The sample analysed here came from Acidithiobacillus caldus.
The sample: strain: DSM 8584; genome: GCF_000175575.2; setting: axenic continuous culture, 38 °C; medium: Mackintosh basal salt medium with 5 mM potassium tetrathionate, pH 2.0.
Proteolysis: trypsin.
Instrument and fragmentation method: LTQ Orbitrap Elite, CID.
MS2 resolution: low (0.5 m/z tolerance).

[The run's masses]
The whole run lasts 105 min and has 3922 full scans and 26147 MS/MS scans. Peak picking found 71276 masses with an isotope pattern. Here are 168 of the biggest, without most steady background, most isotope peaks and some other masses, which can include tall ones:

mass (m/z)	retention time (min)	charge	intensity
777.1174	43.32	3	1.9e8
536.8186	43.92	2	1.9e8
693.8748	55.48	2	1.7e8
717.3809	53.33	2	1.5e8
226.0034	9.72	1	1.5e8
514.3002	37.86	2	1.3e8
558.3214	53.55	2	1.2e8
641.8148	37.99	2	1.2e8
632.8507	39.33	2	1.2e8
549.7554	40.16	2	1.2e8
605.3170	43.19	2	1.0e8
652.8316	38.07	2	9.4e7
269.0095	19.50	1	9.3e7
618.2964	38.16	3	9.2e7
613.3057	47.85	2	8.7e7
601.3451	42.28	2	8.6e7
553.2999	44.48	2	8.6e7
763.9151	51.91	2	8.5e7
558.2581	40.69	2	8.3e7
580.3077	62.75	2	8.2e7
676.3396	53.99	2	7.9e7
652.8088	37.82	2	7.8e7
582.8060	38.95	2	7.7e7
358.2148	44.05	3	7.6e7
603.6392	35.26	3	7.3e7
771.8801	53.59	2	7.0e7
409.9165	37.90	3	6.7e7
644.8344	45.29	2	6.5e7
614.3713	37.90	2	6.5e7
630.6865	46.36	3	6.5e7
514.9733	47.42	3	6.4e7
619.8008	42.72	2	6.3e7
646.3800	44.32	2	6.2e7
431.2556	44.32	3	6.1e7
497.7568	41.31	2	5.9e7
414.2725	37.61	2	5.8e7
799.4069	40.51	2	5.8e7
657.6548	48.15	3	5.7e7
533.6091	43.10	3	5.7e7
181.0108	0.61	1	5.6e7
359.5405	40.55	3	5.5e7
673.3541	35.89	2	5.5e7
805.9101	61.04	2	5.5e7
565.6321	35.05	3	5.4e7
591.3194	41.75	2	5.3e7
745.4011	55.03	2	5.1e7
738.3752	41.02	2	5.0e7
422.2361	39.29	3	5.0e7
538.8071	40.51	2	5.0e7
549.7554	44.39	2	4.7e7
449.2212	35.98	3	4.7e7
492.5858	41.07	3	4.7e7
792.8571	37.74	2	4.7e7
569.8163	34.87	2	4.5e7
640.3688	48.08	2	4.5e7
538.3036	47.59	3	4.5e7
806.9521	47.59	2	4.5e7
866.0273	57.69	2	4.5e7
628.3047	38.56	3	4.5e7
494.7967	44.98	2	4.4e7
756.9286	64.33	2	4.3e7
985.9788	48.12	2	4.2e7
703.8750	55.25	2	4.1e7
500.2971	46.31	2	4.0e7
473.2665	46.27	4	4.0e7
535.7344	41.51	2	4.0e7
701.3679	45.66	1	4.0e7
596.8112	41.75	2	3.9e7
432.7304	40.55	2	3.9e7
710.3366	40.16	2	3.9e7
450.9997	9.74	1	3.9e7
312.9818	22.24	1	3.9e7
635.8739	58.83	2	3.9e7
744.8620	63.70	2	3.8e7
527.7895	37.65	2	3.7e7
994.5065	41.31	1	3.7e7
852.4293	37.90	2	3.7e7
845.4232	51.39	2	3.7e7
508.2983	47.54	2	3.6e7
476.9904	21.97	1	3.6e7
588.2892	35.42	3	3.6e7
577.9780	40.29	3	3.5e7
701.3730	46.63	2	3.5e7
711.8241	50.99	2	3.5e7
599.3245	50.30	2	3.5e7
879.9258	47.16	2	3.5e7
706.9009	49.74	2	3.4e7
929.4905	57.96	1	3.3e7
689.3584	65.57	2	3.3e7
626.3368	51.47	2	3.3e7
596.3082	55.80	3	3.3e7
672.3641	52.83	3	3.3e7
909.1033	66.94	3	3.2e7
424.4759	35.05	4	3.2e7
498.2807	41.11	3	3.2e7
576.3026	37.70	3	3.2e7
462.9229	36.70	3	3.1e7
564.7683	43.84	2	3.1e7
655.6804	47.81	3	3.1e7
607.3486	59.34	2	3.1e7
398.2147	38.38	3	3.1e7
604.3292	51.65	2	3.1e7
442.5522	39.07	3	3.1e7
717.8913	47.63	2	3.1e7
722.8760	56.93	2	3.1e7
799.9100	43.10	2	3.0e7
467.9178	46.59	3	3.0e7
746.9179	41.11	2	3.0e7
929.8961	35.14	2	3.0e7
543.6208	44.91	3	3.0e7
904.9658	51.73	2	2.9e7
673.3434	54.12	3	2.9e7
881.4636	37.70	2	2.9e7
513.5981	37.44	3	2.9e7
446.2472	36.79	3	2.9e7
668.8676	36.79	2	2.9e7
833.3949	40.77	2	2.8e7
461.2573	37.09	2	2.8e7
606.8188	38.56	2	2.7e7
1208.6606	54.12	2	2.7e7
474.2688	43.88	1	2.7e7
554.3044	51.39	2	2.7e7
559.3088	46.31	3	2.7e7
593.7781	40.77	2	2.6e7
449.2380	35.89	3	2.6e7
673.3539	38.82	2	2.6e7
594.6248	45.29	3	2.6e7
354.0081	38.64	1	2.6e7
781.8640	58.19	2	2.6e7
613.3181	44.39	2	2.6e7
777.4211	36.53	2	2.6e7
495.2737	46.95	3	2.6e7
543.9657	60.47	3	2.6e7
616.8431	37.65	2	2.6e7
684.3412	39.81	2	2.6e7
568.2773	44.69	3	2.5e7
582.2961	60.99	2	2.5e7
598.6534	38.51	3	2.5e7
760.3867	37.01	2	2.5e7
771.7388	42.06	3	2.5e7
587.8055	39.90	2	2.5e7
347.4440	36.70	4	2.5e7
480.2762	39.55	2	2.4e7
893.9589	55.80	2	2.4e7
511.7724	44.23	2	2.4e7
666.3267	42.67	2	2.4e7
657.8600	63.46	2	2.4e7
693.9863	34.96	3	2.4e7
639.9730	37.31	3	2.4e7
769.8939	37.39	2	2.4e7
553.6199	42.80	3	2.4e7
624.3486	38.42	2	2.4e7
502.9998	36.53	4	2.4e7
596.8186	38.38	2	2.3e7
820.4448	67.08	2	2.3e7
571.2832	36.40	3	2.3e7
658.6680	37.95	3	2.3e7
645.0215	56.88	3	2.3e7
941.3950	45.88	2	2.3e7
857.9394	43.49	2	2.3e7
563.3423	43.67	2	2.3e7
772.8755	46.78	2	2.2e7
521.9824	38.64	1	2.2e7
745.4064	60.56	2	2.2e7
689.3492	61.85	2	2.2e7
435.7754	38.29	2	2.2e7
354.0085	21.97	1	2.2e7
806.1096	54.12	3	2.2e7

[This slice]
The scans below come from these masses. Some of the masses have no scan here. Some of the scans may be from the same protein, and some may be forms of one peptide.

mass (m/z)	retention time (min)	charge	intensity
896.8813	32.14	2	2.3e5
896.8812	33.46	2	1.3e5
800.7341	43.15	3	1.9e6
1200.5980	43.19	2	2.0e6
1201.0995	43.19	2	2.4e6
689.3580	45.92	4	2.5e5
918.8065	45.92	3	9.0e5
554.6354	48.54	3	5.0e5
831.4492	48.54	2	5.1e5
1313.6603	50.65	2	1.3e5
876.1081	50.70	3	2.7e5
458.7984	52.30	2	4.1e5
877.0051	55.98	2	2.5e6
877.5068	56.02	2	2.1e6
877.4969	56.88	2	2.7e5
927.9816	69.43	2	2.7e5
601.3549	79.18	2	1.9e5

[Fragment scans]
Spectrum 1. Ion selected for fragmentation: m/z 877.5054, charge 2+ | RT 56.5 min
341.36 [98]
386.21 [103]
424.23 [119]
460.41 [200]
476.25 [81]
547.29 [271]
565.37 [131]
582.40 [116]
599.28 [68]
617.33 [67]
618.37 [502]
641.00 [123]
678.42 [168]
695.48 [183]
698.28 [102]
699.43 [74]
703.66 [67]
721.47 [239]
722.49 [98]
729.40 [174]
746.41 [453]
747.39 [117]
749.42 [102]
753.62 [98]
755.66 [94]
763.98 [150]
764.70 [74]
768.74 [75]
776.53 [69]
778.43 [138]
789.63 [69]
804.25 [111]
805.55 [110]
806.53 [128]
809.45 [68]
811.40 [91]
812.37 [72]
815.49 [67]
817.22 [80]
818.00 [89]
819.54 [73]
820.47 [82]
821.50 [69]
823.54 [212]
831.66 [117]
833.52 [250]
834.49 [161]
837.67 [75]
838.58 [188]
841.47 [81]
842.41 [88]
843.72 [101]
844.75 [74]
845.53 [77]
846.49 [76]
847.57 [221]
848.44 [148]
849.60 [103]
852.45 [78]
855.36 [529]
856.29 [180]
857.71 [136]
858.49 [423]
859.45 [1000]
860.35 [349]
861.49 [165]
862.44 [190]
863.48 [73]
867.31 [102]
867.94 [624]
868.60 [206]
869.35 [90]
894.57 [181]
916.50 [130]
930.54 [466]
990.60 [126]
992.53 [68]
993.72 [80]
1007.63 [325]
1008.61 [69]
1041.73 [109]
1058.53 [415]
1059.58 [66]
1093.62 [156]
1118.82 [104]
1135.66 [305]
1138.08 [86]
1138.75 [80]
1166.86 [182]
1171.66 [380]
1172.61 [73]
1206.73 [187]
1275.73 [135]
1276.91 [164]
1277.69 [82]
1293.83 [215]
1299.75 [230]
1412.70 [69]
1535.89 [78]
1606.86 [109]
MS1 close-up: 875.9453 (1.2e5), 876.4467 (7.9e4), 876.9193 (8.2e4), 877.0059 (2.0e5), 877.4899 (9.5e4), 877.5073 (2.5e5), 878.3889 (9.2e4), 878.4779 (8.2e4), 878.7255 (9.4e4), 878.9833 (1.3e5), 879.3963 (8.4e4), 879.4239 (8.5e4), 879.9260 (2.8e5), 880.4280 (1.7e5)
Peptide candidates:
- ILNLQLQALQASNQAK isolated at M+1	high, 99%
Source protein: Fimbrial protein (BAE30_09295, A0A1E7YUJ3)
Peak labels:
- 460.41: y4
- 547.29: y5
- 618.37: y6
- 746.41: y7
- 859.45: y8
- 930.54: y9
- 1058.53: y10
- 1171.66: y11
- 1299.75: y12
- 1412.70: y13
- 763.98: y14(2+)
- 820.47: y15(2+)
- 341.36: b3
- 582.40: b5
- 695.48: b6
- 823.54: b7
- 894.57: b8
- 1007.63: b9
- 1135.66: b10
- 1206.73: b11
- 1293.83: b12
- 1535.89: b14
- 1606.86: b15
- 729.40: y7-NH3
- 841.47: y8-H2O
- 565.37: b5-NH3
- 678.42: b6-NH3
- 805.55: b7-H2O
- 806.53: b7-NH3
- 990.60: b9-NH3
- 1275.73: b12-H2O
- 867.94: precursor-H2O(2+)
- 747.39: y7 isotope
- 860.35: y8 isotope
- 1008.61: b9 isotope
- 1059.58: y10 isotope
- 1172.61: y11 isotope

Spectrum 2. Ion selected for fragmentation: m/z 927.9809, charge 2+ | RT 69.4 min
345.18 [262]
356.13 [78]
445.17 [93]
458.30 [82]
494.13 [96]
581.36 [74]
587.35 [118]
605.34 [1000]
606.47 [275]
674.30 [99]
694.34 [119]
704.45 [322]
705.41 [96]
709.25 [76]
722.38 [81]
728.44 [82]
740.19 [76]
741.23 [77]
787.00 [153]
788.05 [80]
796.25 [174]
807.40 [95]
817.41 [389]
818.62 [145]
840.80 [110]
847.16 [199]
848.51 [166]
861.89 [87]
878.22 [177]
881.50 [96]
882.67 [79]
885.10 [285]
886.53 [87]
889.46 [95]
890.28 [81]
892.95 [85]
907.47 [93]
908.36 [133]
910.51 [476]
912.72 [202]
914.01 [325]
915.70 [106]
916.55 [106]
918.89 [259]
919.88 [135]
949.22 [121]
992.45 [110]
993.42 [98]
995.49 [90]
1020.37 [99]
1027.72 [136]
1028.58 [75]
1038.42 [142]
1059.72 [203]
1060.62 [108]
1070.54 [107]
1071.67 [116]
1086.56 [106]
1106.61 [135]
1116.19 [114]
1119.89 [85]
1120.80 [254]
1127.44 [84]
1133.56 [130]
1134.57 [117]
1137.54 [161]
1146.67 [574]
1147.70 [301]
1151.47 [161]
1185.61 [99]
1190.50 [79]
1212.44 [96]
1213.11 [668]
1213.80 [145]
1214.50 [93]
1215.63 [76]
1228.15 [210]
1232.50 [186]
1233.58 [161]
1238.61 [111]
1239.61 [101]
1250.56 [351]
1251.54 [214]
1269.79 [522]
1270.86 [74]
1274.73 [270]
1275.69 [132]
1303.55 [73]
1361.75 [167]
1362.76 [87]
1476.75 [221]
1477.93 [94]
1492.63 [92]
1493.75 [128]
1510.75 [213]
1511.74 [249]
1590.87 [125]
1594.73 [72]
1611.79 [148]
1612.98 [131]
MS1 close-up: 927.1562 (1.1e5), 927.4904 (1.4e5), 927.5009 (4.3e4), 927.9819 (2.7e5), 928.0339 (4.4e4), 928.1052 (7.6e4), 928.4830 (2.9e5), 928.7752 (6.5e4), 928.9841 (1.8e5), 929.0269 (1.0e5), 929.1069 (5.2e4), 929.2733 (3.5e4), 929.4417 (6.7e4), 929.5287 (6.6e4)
Peptide candidates:
- TYNDSQSELLVFLTPK	high, 99%
Source protein: Fimbrial protein (BAE30_09295, A0A1E7YUJ3)
Peak labels:
- 345.18: y3
- 458.30: y4
- 605.34: y5
- 704.45: y6
- 817.41: y7
- 1059.72: y9
- 1146.67: y10
- 1274.73: y11
- 1361.75: y12
- 1476.75: y13
- 1590.87: y14
- 494.13: b4
- 581.36: b5
- 709.25: b6
- 796.25: b7
- 1038.42: b9
- 1151.47: b10
- 1250.56: b11
- 1510.75: b13
- 1611.79: b14
- 587.35: y5-H2O
- 908.36: b8-NH3
- 1020.37: b9-H2O
- 1133.56: b10-H2O
- 1232.50: b11-H2O
- 1492.63: b13-H2O
- 1493.75: b13-NH3
- 1594.73: b14-NH3
- 918.89: precursor-H2O(2+)
- 606.47: y5 isotope
- 705.41: y6 isotope
- 1060.62: y9 isotope
- 1134.57: b10-H2O isotope
- 1147.70: y10 isotope
- 1251.54: b11 isotope
- 1275.69: y11 isotope
- 1362.76: y12 isotope
- 1477.93: y13 isotope
- 1511.74: b13 isotope
- 1612.98: b14 isotope

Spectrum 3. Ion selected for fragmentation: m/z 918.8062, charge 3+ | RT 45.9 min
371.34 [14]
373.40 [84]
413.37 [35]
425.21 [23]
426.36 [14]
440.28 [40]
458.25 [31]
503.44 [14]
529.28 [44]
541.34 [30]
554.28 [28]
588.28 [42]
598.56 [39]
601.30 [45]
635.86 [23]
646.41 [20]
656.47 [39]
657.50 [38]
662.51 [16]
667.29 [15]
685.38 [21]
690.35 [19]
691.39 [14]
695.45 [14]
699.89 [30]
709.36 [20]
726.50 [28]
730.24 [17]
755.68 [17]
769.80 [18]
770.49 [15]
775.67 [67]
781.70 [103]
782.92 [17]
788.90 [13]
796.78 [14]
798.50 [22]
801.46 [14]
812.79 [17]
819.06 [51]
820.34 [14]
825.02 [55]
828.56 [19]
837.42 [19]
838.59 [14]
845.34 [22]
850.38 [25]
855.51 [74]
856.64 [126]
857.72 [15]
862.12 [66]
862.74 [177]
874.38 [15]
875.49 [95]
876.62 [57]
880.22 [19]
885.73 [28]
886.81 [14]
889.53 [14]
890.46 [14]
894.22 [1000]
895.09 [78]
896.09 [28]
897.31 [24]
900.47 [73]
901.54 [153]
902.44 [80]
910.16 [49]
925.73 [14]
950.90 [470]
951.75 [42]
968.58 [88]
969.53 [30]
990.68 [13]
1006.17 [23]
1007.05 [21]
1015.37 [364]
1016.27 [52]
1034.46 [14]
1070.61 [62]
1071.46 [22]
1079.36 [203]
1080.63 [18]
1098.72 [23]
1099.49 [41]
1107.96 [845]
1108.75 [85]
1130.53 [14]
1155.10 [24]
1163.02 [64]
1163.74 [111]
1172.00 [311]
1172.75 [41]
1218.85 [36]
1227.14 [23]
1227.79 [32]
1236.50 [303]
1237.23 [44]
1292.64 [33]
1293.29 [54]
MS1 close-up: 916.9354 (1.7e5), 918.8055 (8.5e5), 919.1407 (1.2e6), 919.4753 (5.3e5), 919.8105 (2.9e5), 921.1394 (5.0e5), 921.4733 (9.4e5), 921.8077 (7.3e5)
Peptide candidates:
- AVIEQGQEIPYQQATSSGATSVSFKK	high, 99%
Source protein: Fimbrial protein (BAE30_09295, A0A1E7YUJ3)
Peak labels:
- 635.86: y13(2+)
- 699.89: y14(2+)
- 894.22: y17(2+)
- 950.90: y18(2+)
- 1015.37: y19(2+)
- 1079.36: y20(2+)
- 1107.96: y21(2+)
- 1172.00: y22(2+)
- 781.70: y22(3+)
- 1236.50: y23(2+)
- 1292.64: y24(2+)
- 413.37: b4
- 541.34: b5
- 726.50: b7
- 855.51: b8
- 968.58: b9
- 709.36: b7-NH3
- 969.53: b9 isotope

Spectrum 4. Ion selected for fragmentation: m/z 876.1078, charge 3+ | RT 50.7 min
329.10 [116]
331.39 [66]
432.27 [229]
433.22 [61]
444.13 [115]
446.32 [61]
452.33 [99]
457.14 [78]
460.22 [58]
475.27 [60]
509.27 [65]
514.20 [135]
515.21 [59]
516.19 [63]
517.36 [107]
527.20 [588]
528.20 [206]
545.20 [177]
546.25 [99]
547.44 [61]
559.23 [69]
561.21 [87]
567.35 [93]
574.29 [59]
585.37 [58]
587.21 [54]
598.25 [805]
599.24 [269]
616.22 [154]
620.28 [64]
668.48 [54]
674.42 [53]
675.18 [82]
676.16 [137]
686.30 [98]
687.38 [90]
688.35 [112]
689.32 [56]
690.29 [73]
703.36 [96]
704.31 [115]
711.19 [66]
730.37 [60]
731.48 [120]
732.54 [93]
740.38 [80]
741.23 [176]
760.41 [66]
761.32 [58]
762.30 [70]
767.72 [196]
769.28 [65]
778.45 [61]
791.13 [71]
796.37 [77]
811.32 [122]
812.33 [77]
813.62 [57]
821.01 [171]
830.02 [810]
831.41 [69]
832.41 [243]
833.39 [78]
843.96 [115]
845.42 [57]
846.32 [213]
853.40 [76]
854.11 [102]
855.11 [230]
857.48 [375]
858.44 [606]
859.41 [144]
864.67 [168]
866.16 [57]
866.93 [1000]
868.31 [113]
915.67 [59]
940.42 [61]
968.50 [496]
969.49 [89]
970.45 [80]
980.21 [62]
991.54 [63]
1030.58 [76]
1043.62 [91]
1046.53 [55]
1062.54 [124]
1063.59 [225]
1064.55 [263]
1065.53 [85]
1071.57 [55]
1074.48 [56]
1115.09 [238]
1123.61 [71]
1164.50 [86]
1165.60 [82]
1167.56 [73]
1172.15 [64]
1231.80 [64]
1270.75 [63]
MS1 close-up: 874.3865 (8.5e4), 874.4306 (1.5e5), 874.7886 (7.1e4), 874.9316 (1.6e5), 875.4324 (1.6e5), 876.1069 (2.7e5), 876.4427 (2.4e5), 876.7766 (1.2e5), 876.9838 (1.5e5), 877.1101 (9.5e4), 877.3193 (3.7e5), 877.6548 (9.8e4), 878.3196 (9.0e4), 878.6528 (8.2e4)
Against scan 3, the neutral mass is about 128.10 Da lighter. The peaks in common include scan 3's b9. Shifted by that mass, divided by the ion's charge: that scan's b7 to 598.25 (b6 here), y17(2+) to 830.02 (y16(2+) here), y21(2+) to 1043.62 (y20(2+) here), y23(2+) to 1172.15 (y22(2+) here).
Peptide candidates:
- AVIEQGQEIPYQQATSSGATSVSFK	high, 99%
Source protein: Fimbrial protein (BAE30_09295, A0A1E7YUJ3)
Peak labels:
- 567.35: y5
- 796.37: y8
- 1071.57: y11
- 830.02: y16(2+)
- 1043.62: y20(2+)
- 1172.15: y22(2+)
- 598.25: b6
- 968.50: b9
- 1030.58: b20(2+)
- 1123.61: b22(2+)
- 599.24: b6 isotope
- 969.49: b9 isotope

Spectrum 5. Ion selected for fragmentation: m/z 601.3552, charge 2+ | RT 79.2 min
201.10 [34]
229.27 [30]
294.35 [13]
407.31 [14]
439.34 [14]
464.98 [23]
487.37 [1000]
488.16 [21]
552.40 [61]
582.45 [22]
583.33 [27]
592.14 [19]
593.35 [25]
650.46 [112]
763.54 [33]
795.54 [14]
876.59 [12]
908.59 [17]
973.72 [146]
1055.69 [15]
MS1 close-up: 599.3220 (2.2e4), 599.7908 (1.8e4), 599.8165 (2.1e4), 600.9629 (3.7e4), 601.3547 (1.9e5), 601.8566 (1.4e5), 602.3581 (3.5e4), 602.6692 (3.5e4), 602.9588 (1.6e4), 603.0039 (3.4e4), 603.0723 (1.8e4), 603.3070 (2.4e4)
Peptide candidates:
- DIPLLGWLFK	high, 99%
Source protein: Fimbrial protein (BAE30_09295, A0A1E7YUJ3)
Peak labels:
- 294.35: y2
- 407.31: y3
- 593.35: y4
- 650.46: y5
- 763.54: y6
- 876.59: y7
- 973.72: y8
- 487.37: y8(2+)
- 229.27: b2
- 439.34: b4
- 552.40: b5
- 795.54: b7
- 908.59: b8
- 1055.69: b9
- 201.10: a2

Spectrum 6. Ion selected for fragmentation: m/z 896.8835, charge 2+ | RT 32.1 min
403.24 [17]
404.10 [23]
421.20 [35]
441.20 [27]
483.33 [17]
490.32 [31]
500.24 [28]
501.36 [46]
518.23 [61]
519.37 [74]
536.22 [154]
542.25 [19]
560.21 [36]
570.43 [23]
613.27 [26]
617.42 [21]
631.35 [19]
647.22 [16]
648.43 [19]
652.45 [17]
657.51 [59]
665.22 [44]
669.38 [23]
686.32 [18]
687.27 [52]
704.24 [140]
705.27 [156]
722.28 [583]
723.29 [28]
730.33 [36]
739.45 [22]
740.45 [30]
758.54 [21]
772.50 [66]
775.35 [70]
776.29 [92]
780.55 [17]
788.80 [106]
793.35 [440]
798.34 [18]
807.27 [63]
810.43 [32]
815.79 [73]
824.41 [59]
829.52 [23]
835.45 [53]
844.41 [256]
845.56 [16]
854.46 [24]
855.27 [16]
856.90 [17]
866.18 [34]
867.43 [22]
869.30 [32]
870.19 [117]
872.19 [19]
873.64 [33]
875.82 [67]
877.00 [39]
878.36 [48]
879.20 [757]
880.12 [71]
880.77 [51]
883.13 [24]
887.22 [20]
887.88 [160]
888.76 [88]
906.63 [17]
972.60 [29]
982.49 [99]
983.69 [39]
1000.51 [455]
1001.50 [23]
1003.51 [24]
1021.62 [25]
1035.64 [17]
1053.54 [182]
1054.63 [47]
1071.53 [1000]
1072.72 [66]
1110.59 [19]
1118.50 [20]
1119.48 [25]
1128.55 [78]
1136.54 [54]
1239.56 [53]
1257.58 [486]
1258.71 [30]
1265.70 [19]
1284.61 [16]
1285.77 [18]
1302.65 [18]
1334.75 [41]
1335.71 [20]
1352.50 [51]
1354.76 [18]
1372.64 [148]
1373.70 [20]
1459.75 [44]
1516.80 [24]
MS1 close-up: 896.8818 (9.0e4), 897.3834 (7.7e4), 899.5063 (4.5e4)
Peptide candidates:
- VVGGQSEDDLAGEDSGNGS	high, 99%
Source protein: Fimbrial protein (BAE30_09295, A0A1E7YUJ3)
Peak labels:
- 421.20: y5
- 536.22: y6
- 665.22: y7
- 722.28: y8
- 793.35: y9
- 1136.54: y12
- 1352.50: y14
- 441.20: b5
- 772.50: b8
- 1000.51: b10
- 1071.53: b11
- 1128.55: b12
- 1257.58: b13
- 1372.64: b14
- 1459.75: b15
- 1516.80: b16
- 404.10: y5-NH3
- 518.23: y6-H2O
- 704.24: y8-H2O
- 705.27: y8-NH3
- 775.35: y9-H2O
- 776.29: y9-NH3
- 1003.51: y11-H2O
- 1118.50: y12-H2O
- 1119.48: y12-NH3
- 869.30: b9-H2O
- 982.49: b10-H2O
- 1053.54: b11-H2O
- 1239.56: b13-H2O
- 500.24: a6
- 887.88: precursor-H2O(2+)
- 723.29: y8 isotope
- 983.69: b10-H2O isotope
- 1001.50: b10 isotope
- 1072.72: b11 isotope
- 1258.71: b13 isotope
- 1373.70: b14 isotope

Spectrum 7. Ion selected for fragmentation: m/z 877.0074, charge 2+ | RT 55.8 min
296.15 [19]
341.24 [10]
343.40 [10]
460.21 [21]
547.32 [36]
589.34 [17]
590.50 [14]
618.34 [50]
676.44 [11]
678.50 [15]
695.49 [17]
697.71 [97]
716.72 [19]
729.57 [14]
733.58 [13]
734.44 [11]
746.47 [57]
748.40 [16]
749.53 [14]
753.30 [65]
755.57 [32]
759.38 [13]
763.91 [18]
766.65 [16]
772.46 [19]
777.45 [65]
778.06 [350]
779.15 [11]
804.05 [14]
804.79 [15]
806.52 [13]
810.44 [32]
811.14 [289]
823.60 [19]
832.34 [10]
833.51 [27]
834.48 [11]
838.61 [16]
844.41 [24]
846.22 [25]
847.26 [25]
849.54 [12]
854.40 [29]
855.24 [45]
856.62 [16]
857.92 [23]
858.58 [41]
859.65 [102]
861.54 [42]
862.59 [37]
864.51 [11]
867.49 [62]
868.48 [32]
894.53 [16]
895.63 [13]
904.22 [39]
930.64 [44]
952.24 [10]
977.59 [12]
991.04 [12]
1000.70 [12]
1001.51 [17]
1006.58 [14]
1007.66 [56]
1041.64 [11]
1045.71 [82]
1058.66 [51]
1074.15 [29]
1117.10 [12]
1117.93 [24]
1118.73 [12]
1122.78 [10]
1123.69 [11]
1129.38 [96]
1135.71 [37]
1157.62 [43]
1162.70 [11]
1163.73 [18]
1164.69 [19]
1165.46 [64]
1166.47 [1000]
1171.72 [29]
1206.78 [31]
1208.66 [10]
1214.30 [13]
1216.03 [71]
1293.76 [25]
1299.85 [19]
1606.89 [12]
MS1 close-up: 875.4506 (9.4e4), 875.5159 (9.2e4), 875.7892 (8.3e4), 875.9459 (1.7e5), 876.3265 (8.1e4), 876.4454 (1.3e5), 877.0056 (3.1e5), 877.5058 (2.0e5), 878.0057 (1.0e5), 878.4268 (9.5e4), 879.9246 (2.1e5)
Peptide candidates:
- ILNLQLQALQASNQAK	high, 99%
Source protein: Fimbrial protein (BAE30_09295, A0A1E7YUJ3)
Peak labels:
- 460.21: y4
- 547.32: y5
- 618.34: y6
- 746.47: y7
- 859.65: y8
- 930.64: y9
- 1058.66: y10
- 1171.72: y11
- 1007.66: b9
- 1135.71: b10
- 1206.78: b11
- 1293.76: b12

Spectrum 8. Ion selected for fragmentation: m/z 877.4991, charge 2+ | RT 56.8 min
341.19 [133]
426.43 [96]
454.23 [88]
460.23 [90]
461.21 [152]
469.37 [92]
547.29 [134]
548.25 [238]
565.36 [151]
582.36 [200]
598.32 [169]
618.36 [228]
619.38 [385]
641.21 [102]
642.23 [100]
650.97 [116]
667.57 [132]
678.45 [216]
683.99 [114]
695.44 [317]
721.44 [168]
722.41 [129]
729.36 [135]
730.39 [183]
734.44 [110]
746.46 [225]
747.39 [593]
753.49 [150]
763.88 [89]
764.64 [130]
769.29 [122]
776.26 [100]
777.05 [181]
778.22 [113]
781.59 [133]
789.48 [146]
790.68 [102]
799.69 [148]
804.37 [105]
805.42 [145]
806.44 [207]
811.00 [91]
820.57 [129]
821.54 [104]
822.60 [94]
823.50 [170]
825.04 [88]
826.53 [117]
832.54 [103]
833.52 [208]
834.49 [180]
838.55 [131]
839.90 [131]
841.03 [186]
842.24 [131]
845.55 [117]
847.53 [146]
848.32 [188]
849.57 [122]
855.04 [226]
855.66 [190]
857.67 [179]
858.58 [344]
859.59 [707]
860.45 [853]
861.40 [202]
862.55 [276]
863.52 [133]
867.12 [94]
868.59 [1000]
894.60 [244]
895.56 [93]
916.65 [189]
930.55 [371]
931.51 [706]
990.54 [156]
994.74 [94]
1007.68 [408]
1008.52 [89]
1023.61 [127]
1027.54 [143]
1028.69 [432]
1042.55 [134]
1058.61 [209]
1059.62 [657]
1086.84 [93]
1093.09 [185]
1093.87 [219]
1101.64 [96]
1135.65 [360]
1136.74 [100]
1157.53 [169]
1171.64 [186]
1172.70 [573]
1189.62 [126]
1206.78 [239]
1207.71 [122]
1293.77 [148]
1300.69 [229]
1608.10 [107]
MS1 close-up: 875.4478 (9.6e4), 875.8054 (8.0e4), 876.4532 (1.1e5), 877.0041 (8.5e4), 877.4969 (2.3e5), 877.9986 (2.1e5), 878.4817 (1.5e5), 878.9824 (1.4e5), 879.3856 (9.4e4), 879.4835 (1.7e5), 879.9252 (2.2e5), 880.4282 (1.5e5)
Against scan 7, the neutral mass is about 0.98 Da heavier. Recurring here: that scan's b9, b10, b11 and b12.
Peptide candidates:
- ILNLQLQALQASNQ[Deamidated]AK	low, 50%
- ILNLQLQALQASN[Deamidated]QAK	low, 40%
- ILNLQLQALQ[Deamidated]ASNQAK	very low, 5%
The doubt is over which residue is modified.
Source protein: Fimbrial protein (BAE30_09295, A0A1E7YUJ3)
Peak labels for the first candidate:
- 461.21: y4
- 548.25: y5
- 619.38: y6
- 747.39: y7
- 860.45: y8
- 931.51: y9
- 1059.62: y10
- 1172.70: y11
- 1300.69: y12
- 650.97: y12(2+)
- 764.64: y14(2+)
- 341.19: b3
- 454.23: b4
- 582.36: b5
- 695.44: b6
- 823.50: b7
- 894.60: b8
- 1007.68: b9
- 1135.65: b10
- 1206.78: b11
- 1293.77: b12
- 729.36: y7-H2O
- 730.39: y7-NH3
- 1042.55: y10-NH3
- 565.36: b5-NH3
- 678.45: b6-NH3
- 805.42: b7-H2O
- 806.44: b7-NH3
- 426.43: a4
- 667.57: a6
- 868.59: precursor-H2O(2+)
- 861.40: y8 isotope
- 895.56: b8 isotope
- 1008.52: b9 isotope
- 1136.74: b10 isotope
- 1207.71: b11 isotope

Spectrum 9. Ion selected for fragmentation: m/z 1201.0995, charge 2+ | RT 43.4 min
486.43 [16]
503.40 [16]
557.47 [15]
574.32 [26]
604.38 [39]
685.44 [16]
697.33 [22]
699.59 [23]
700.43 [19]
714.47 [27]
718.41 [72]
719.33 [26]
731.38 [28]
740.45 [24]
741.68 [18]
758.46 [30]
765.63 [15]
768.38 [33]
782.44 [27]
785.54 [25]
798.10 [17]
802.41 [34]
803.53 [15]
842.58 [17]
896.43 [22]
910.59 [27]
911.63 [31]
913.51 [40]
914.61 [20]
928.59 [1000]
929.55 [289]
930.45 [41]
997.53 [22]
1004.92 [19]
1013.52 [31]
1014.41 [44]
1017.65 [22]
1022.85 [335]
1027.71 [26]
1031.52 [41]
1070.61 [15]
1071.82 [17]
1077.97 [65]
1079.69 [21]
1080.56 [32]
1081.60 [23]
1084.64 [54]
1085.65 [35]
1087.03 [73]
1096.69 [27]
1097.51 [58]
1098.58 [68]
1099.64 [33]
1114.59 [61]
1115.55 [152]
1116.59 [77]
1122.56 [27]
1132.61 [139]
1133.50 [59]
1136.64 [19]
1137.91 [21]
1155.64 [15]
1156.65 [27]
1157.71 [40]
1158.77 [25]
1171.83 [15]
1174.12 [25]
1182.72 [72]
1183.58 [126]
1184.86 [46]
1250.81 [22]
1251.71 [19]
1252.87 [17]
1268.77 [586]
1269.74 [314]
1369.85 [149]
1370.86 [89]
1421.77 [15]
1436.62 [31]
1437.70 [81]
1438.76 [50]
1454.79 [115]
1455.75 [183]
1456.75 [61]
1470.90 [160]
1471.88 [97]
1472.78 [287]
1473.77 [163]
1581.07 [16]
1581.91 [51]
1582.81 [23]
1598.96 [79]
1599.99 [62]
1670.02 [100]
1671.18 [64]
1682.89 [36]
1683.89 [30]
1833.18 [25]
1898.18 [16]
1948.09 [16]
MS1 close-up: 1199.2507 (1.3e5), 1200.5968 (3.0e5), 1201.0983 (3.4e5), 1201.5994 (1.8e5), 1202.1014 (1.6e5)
Peptide candidates:
- NNQPNYAQTTPSGVPINTQEVK isolated at M+1	high, 99%
Source protein: Fimbrial protein (BAE30_09295, A0A1E7YUJ3)
Peak labels:
- 503.40: y4
- 604.38: y5
- 718.41: y6
- 928.59: y8
- 1027.71: y9
- 1084.64: y10
- 1268.77: y12
- 1369.85: y13
- 1470.90: y14
- 1598.96: y15
- 1670.02: y16
- 1833.18: y17
- 1022.85: y19(2+)
- 731.38: b6
- 802.41: b7
- 1031.52: b9
- 1132.61: b10
- 1472.78: b14
- 1682.89: b16
- 910.59: y8-H2O
- 911.63: y8-NH3
- 1250.81: y12-H2O
- 1581.91: y15-NH3
- 714.47: b6-NH3
- 785.54: b7-NH3
- 913.51: b8-NH3
- 1013.52: b9-H2O
- 1114.59: b10-H2O
- 1115.55: b10-NH3
- 1454.79: b14-H2O
- 1455.75: b14-NH3
- 719.33: y6 isotope
- 803.53: b7 isotope
- 914.61: b8-NH3 isotope
- 929.55: y8 isotope
- 1085.65: y10 isotope
- 1116.59: b10-NH3 isotope
- 1133.50: b10 isotope
- 1269.74: y12 isotope
- 1370.86: y13 isotope
- 1456.75: b14-NH3 isotope
- 1471.88: y14 isotope
- 1473.77: b14 isotope
- 1582.81: y15-NH3 isotope
- 1599.99: y15 isotope
- 1671.18: y16 isotope
- 1683.89: b16 isotope

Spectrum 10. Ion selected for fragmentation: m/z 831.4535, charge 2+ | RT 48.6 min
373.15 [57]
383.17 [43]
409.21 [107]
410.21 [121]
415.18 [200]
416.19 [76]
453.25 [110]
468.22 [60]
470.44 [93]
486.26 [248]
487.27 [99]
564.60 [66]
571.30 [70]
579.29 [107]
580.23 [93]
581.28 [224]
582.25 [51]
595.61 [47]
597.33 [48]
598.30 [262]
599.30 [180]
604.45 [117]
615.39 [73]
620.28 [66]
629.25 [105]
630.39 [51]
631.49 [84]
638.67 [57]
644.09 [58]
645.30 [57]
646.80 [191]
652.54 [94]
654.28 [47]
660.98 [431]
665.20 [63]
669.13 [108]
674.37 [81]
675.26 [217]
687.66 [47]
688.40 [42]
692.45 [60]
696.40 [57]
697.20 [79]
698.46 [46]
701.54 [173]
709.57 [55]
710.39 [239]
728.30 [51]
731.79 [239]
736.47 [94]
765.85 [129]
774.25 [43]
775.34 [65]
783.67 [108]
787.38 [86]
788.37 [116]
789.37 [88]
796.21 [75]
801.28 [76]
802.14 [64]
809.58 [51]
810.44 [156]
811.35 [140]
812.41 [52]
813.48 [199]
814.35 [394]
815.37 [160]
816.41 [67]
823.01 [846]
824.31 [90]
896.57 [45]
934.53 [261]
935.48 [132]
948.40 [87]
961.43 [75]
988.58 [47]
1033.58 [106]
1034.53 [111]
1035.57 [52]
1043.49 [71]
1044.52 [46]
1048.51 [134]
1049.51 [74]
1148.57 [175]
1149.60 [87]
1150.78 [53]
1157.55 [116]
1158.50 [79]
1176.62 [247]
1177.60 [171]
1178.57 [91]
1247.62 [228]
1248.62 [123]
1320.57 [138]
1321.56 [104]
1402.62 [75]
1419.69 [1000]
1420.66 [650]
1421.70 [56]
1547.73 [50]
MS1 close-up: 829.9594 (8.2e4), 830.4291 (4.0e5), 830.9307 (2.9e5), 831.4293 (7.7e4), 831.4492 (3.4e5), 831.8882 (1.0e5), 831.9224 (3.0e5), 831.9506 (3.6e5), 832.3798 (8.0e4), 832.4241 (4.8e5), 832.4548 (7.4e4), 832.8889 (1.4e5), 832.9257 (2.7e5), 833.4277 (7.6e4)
Peptide candidates:
- AELSLDVTPHIAPNGK	high, 99%
Source protein: Fimbrial protein (BAE30_09295, A0A1E7YUJ3)
Peak labels:
- 415.18: y4
- 486.26: y5
- 599.30: y6
- 736.47: y7
- 934.53: y9
- 1033.58: y10
- 1148.57: y11
- 631.49: y12(2+)
- 629.25: b6
- 728.30: b7
- 1176.62: b11
- 1247.62: b12
- 468.22: y5-H2O
- 581.28: y6-H2O
- 383.17: b4-H2O
- 710.39: b7-H2O
- 373.15: a4
- 416.19: y4 isotope
- 487.27: y5 isotope
- 630.39: b6 isotope
- 935.48: y9 isotope
- 1149.60: y11 isotope
- 1177.60: b11 isotope
- 1248.62: b12 isotope

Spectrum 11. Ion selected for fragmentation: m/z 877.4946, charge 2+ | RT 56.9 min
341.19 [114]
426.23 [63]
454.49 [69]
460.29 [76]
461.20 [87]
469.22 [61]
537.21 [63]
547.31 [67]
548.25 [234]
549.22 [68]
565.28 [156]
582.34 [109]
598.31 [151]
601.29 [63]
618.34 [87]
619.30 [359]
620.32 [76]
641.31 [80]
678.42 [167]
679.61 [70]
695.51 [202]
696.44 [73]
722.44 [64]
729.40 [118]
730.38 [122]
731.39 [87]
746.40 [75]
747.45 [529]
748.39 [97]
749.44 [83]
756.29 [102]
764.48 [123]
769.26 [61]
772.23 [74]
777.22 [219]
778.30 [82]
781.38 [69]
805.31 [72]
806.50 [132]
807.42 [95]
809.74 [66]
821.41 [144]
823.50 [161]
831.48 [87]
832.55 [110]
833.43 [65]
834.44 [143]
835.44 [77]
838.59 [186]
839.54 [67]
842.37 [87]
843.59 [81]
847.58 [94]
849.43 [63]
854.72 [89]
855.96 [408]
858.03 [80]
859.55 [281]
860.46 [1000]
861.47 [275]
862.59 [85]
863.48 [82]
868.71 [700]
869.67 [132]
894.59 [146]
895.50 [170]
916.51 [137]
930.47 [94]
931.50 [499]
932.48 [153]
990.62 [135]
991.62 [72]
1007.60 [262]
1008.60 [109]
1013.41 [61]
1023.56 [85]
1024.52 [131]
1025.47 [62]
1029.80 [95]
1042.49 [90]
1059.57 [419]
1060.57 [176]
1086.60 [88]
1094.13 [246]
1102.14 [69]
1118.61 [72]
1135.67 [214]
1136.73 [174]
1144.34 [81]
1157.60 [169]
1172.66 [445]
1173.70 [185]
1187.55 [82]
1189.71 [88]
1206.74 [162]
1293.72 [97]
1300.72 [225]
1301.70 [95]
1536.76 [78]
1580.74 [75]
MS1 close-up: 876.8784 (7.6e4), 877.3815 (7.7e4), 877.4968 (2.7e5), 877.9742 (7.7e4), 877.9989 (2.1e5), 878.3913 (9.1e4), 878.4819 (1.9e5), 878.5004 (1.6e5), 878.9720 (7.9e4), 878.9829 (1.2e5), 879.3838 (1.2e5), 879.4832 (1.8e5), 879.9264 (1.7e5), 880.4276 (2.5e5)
Compared with scan 7, the neutral mass is about 0.97 Da heavier. Recurring here: that scan's b9, b10, b11 and b12.
Peptide candidates:
- ILNLQLQALQASNQ[Deamidated]AK	low, 60%
- ILNLQLQALQASN[Deamidated]QAK	very low, 35%
The doubt is over which residue is modified.
Source protein: Fimbrial protein (BAE30_09295, A0A1E7YUJ3)
Peak labels for the first candidate:
- 461.20: y4
- 548.25: y5
- 619.30: y6
- 747.45: y7
- 860.46: y8
- 931.50: y9
- 1059.57: y10
- 1172.66: y11
- 1300.72: y12
- 764.48: y14(2+)
- 341.19: b3
- 454.49: b4
- 582.34: b5
- 695.51: b6
- 823.50: b7
- 894.59: b8
- 1007.60: b9
- 1135.67: b10
- 1206.74: b11
- 1293.72: b12
- 1536.76: b14
- 601.29: y6-H2O
- 729.40: y7-H2O
- 730.38: y7-NH3
- 1042.49: y10-NH3
- 565.28: b5-NH3
- 678.42: b6-NH3
- 806.50: b7-NH3
- 990.62: b9-NH3
- 1118.61: b10-NH3
- 1189.71: b11-NH3
- 426.23: a4
- 868.71: precursor-H2O(2+)
- 549.22: y5 isotope
- 620.32: y6 isotope
- 679.61: b6-NH3 isotope
- 696.44: b6 isotope
- 748.39: y7 isotope
- 861.47: y8 isotope
- 932.48: y9 isotope
- 991.62: b9-NH3 isotope
- 1008.60: b9 isotope
- 1060.57: y10 isotope
- 1136.73: b10 isotope
- 1173.70: y11 isotope
- 1301.70: y12 isotope

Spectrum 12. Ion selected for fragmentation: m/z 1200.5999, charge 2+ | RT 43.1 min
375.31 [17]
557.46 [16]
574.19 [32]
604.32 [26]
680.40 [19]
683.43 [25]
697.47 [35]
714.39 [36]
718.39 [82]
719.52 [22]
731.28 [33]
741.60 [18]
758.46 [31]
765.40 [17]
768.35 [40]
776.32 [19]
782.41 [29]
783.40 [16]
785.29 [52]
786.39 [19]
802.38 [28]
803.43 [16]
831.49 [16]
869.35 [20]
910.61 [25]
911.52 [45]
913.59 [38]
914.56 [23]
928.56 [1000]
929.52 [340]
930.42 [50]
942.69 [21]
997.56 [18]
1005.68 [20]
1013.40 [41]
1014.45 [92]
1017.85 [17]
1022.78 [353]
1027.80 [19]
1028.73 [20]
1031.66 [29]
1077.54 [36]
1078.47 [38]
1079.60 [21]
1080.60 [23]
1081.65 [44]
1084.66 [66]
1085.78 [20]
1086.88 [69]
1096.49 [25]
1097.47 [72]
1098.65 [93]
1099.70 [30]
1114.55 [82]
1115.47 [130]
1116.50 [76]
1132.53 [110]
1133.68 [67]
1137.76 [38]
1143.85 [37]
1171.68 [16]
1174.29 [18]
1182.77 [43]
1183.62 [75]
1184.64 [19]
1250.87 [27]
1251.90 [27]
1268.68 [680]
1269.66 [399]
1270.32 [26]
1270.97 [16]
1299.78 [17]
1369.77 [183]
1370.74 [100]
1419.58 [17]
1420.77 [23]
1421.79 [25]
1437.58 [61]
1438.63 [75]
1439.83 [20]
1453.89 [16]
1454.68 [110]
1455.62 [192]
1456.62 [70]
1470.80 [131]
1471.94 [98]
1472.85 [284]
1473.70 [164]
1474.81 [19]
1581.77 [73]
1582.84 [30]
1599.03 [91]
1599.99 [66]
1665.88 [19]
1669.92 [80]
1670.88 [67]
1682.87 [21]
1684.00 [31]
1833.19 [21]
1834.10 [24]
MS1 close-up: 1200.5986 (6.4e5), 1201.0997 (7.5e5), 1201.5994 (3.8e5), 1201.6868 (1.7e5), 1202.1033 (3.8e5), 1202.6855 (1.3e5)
Peptide candidates:
- NNQPNYAQTTPSGVPINTQEVK	high, 99%
Source protein: Fimbrial protein (BAE30_09295, A0A1E7YUJ3)
Peak labels:
- 375.31: y3
- 604.32: y5
- 718.39: y6
- 831.49: y7
- 928.56: y8
- 1084.66: y10
- 1268.68: y12
- 1369.77: y13
- 1470.80: y14
- 1599.03: y15
- 1669.92: y16
- 1022.78: y19(2+)
- 731.28: b6
- 802.38: b7
- 930.42: b8
- 1132.53: b10
- 1472.85: b14
- 1682.87: b16
- 910.61: y8-H2O
- 911.52: y8-NH3
- 1581.77: y15-NH3
- 714.39: b6-NH3
- 785.29: b7-NH3
- 1013.40: b9-H2O
- 1014.45: b9-NH3
- 1114.55: b10-H2O
- 1115.47: b10-NH3
- 1454.68: b14-H2O
- 1455.62: b14-NH3
- 719.52: y6 isotope
- 786.39: b7-NH3 isotope
- 803.43: b7 isotope
- 929.52: y8 isotope
- 1085.78: y10 isotope
- 1116.50: b10-NH3 isotope
- 1133.68: b10 isotope
- 1269.66: y12 isotope
- 1370.74: y13 isotope
- 1456.62: b14-NH3 isotope
- 1471.94: y14 isotope
- 1473.70: b14 isotope
- 1582.84: y15-NH3 isotope
- 1599.99: y15 isotope
- 1670.88: y16 isotope

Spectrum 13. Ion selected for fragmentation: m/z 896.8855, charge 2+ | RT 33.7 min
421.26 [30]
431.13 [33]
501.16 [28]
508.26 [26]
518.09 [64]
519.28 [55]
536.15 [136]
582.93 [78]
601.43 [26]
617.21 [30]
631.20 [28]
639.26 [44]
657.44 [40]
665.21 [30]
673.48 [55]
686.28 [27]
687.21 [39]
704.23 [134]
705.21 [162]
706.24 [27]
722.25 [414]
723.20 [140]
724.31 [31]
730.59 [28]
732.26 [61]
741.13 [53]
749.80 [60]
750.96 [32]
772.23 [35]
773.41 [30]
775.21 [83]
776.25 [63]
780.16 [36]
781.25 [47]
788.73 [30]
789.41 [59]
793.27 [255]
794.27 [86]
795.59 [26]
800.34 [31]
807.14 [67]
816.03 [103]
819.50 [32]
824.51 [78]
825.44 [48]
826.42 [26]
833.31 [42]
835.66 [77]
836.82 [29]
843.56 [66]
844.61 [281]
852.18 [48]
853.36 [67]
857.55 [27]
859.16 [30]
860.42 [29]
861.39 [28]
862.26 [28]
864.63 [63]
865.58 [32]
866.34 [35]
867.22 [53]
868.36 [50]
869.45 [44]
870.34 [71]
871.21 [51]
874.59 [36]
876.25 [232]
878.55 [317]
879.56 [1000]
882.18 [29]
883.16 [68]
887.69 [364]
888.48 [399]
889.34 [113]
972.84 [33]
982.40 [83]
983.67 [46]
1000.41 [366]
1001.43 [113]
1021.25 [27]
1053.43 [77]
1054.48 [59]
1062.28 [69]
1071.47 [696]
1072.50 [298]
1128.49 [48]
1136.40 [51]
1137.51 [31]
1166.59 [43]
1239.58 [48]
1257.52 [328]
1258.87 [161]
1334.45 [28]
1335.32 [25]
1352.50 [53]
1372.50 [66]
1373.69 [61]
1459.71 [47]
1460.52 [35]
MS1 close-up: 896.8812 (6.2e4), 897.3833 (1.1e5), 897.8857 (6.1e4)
The same precursor as scan 6, but 2 min later. Shared peaks include scan 6's b15, y5, y6, y7, y8, y9, y12 and y14.
Peptide candidates:
- VVGGQSEDDLAGEDSGNGS	high, 99%
Source protein: Fimbrial protein (BAE30_09295, A0A1E7YUJ3)
Peak labels:
- 421.26: y5
- 536.15: y6
- 665.21: y7
- 722.25: y8
- 793.27: y9
- 1136.40: y12
- 1352.50: y14
- 657.44: b7
- 1000.41: b10
- 1071.47: b11
- 1128.49: b12
- 1257.52: b13
- 1372.50: b14
- 1459.71: b15
- 704.23: y8-H2O
- 705.21: y8-NH3
- 775.21: y9-H2O
- 1334.45: y14-H2O
- 639.26: b7-H2O
- 870.34: b9-NH3
- 982.40: b10-H2O
- 1053.43: b11-H2O
- 1239.58: b13-H2O
- 887.69: precursor-H2O(2+)
- 706.24: y8-NH3 isotope
- 723.20: y8 isotope
- 794.27: y9 isotope
- 871.21: b9-NH3 isotope
- 1001.43: b10 isotope
- 1072.50: b11 isotope
- 1137.51: y12 isotope
- 1335.32: y14-H2O isotope
- 1373.69: b14 isotope
- 1460.52: b15 isotope

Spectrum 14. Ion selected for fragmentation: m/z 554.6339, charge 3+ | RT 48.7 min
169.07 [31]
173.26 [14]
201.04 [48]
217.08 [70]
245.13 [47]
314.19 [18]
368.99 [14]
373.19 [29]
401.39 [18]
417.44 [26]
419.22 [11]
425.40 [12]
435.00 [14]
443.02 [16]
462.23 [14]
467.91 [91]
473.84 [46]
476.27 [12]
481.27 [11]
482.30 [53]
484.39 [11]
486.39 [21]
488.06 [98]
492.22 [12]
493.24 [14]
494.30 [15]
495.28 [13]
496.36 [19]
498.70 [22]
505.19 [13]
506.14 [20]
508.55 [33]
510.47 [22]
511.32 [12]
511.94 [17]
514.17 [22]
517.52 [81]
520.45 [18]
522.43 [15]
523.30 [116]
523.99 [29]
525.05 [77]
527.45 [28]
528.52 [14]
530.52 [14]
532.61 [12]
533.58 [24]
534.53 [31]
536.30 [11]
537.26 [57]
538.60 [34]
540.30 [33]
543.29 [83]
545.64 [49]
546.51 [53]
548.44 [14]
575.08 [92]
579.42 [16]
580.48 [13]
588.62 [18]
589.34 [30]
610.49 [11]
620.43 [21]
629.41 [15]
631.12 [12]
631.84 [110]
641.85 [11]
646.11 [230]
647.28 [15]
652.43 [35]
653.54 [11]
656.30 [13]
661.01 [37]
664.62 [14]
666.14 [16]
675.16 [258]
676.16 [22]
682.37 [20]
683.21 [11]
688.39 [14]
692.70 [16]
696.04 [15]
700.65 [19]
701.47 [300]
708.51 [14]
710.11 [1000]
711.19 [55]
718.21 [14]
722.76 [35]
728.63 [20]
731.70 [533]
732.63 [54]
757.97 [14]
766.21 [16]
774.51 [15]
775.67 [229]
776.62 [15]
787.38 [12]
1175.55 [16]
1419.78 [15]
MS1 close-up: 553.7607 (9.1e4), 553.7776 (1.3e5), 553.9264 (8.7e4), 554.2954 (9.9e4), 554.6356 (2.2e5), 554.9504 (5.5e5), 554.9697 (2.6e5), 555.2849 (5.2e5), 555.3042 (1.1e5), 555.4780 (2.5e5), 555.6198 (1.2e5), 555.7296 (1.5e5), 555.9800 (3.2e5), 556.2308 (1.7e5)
Peptide candidates:
- AELSLDVTPHIAPNGK	high, 99%
Source protein: Fimbrial protein (BAE30_09295, A0A1E7YUJ3)
Peak labels:
- 417.44: y8(2+)
- 467.91: y9(2+)
- 517.52: y10(2+)
- 575.08: y11(2+)
- 631.84: y12(2+)
- 675.16: y13(2+)
- 731.70: y14(2+)
- 488.06: y14(3+)
- 201.04: b2
- 514.17: b5
- 523.30: b10-H2O(2+)
- 373.19: a4

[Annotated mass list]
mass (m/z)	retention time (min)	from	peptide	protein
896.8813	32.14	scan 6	VVGGQSEDDLAGEDSGNGS	Fimbrial protein (A0A1E7YUJ3)
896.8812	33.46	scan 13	VVGGQSEDDLAGEDSGNGS	Fimbrial protein (A0A1E7YUJ3)
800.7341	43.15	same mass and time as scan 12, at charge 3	NNQPNYAQTTPSGVPINTQEVK	Fimbrial protein (A0A1E7YUJ3)
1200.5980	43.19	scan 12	NNQPNYAQTTPSGVPINTQEVK	Fimbrial protein (A0A1E7YUJ3)
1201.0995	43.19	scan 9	NNQPNYAQTTPSGVPINTQEVK isolated at M+1	Fimbrial protein (A0A1E7YUJ3)
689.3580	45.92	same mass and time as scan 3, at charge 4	AVIEQGQEIPYQQATSSGATSVSFKK	Fimbrial protein (A0A1E7YUJ3)
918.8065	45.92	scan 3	AVIEQGQEIPYQQATSSGATSVSFKK	Fimbrial protein (A0A1E7YUJ3)
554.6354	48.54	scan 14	AELSLDVTPHIAPNGK	Fimbrial protein (A0A1E7YUJ3)
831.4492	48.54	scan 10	AELSLDVTPHIAPNGK	Fimbrial protein (A0A1E7YUJ3)
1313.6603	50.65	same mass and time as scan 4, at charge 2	AVIEQGQEIPYQQATSSGATSVSFK	Fimbrial protein (A0A1E7YUJ3)
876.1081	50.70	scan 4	AVIEQGQEIPYQQATSSGATSVSFK	Fimbrial protein (A0A1E7YUJ3)
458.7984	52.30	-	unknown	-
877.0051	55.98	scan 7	ILNLQLQALQASNQAK	Fimbrial protein (A0A1E7YUJ3)
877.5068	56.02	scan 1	ILNLQLQALQASNQAK isolated at M+1	Fimbrial protein (A0A1E7YUJ3)
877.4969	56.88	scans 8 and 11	ILNLQLQALQASNQ[Deamidated]AK (site uncertain)	Fimbrial protein (A0A1E7YUJ3)
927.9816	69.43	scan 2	TYNDSQSELLVFLTPK	Fimbrial protein (A0A1E7YUJ3)
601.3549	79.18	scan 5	DIPLLGWLFK	Fimbrial protein (A0A1E7YUJ3)

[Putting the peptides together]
- Scans 1, 2, 3, 4, 5, 6, 7, 8, 9, 10, 11, 12, 13 and 14: 8 peptides of Fimbrial protein (BAE30_09295, A0A1E7YUJ3). These scans cover residues 422-437, 452-493, 502-523, 556-565 and 568-602 of its 602 residues.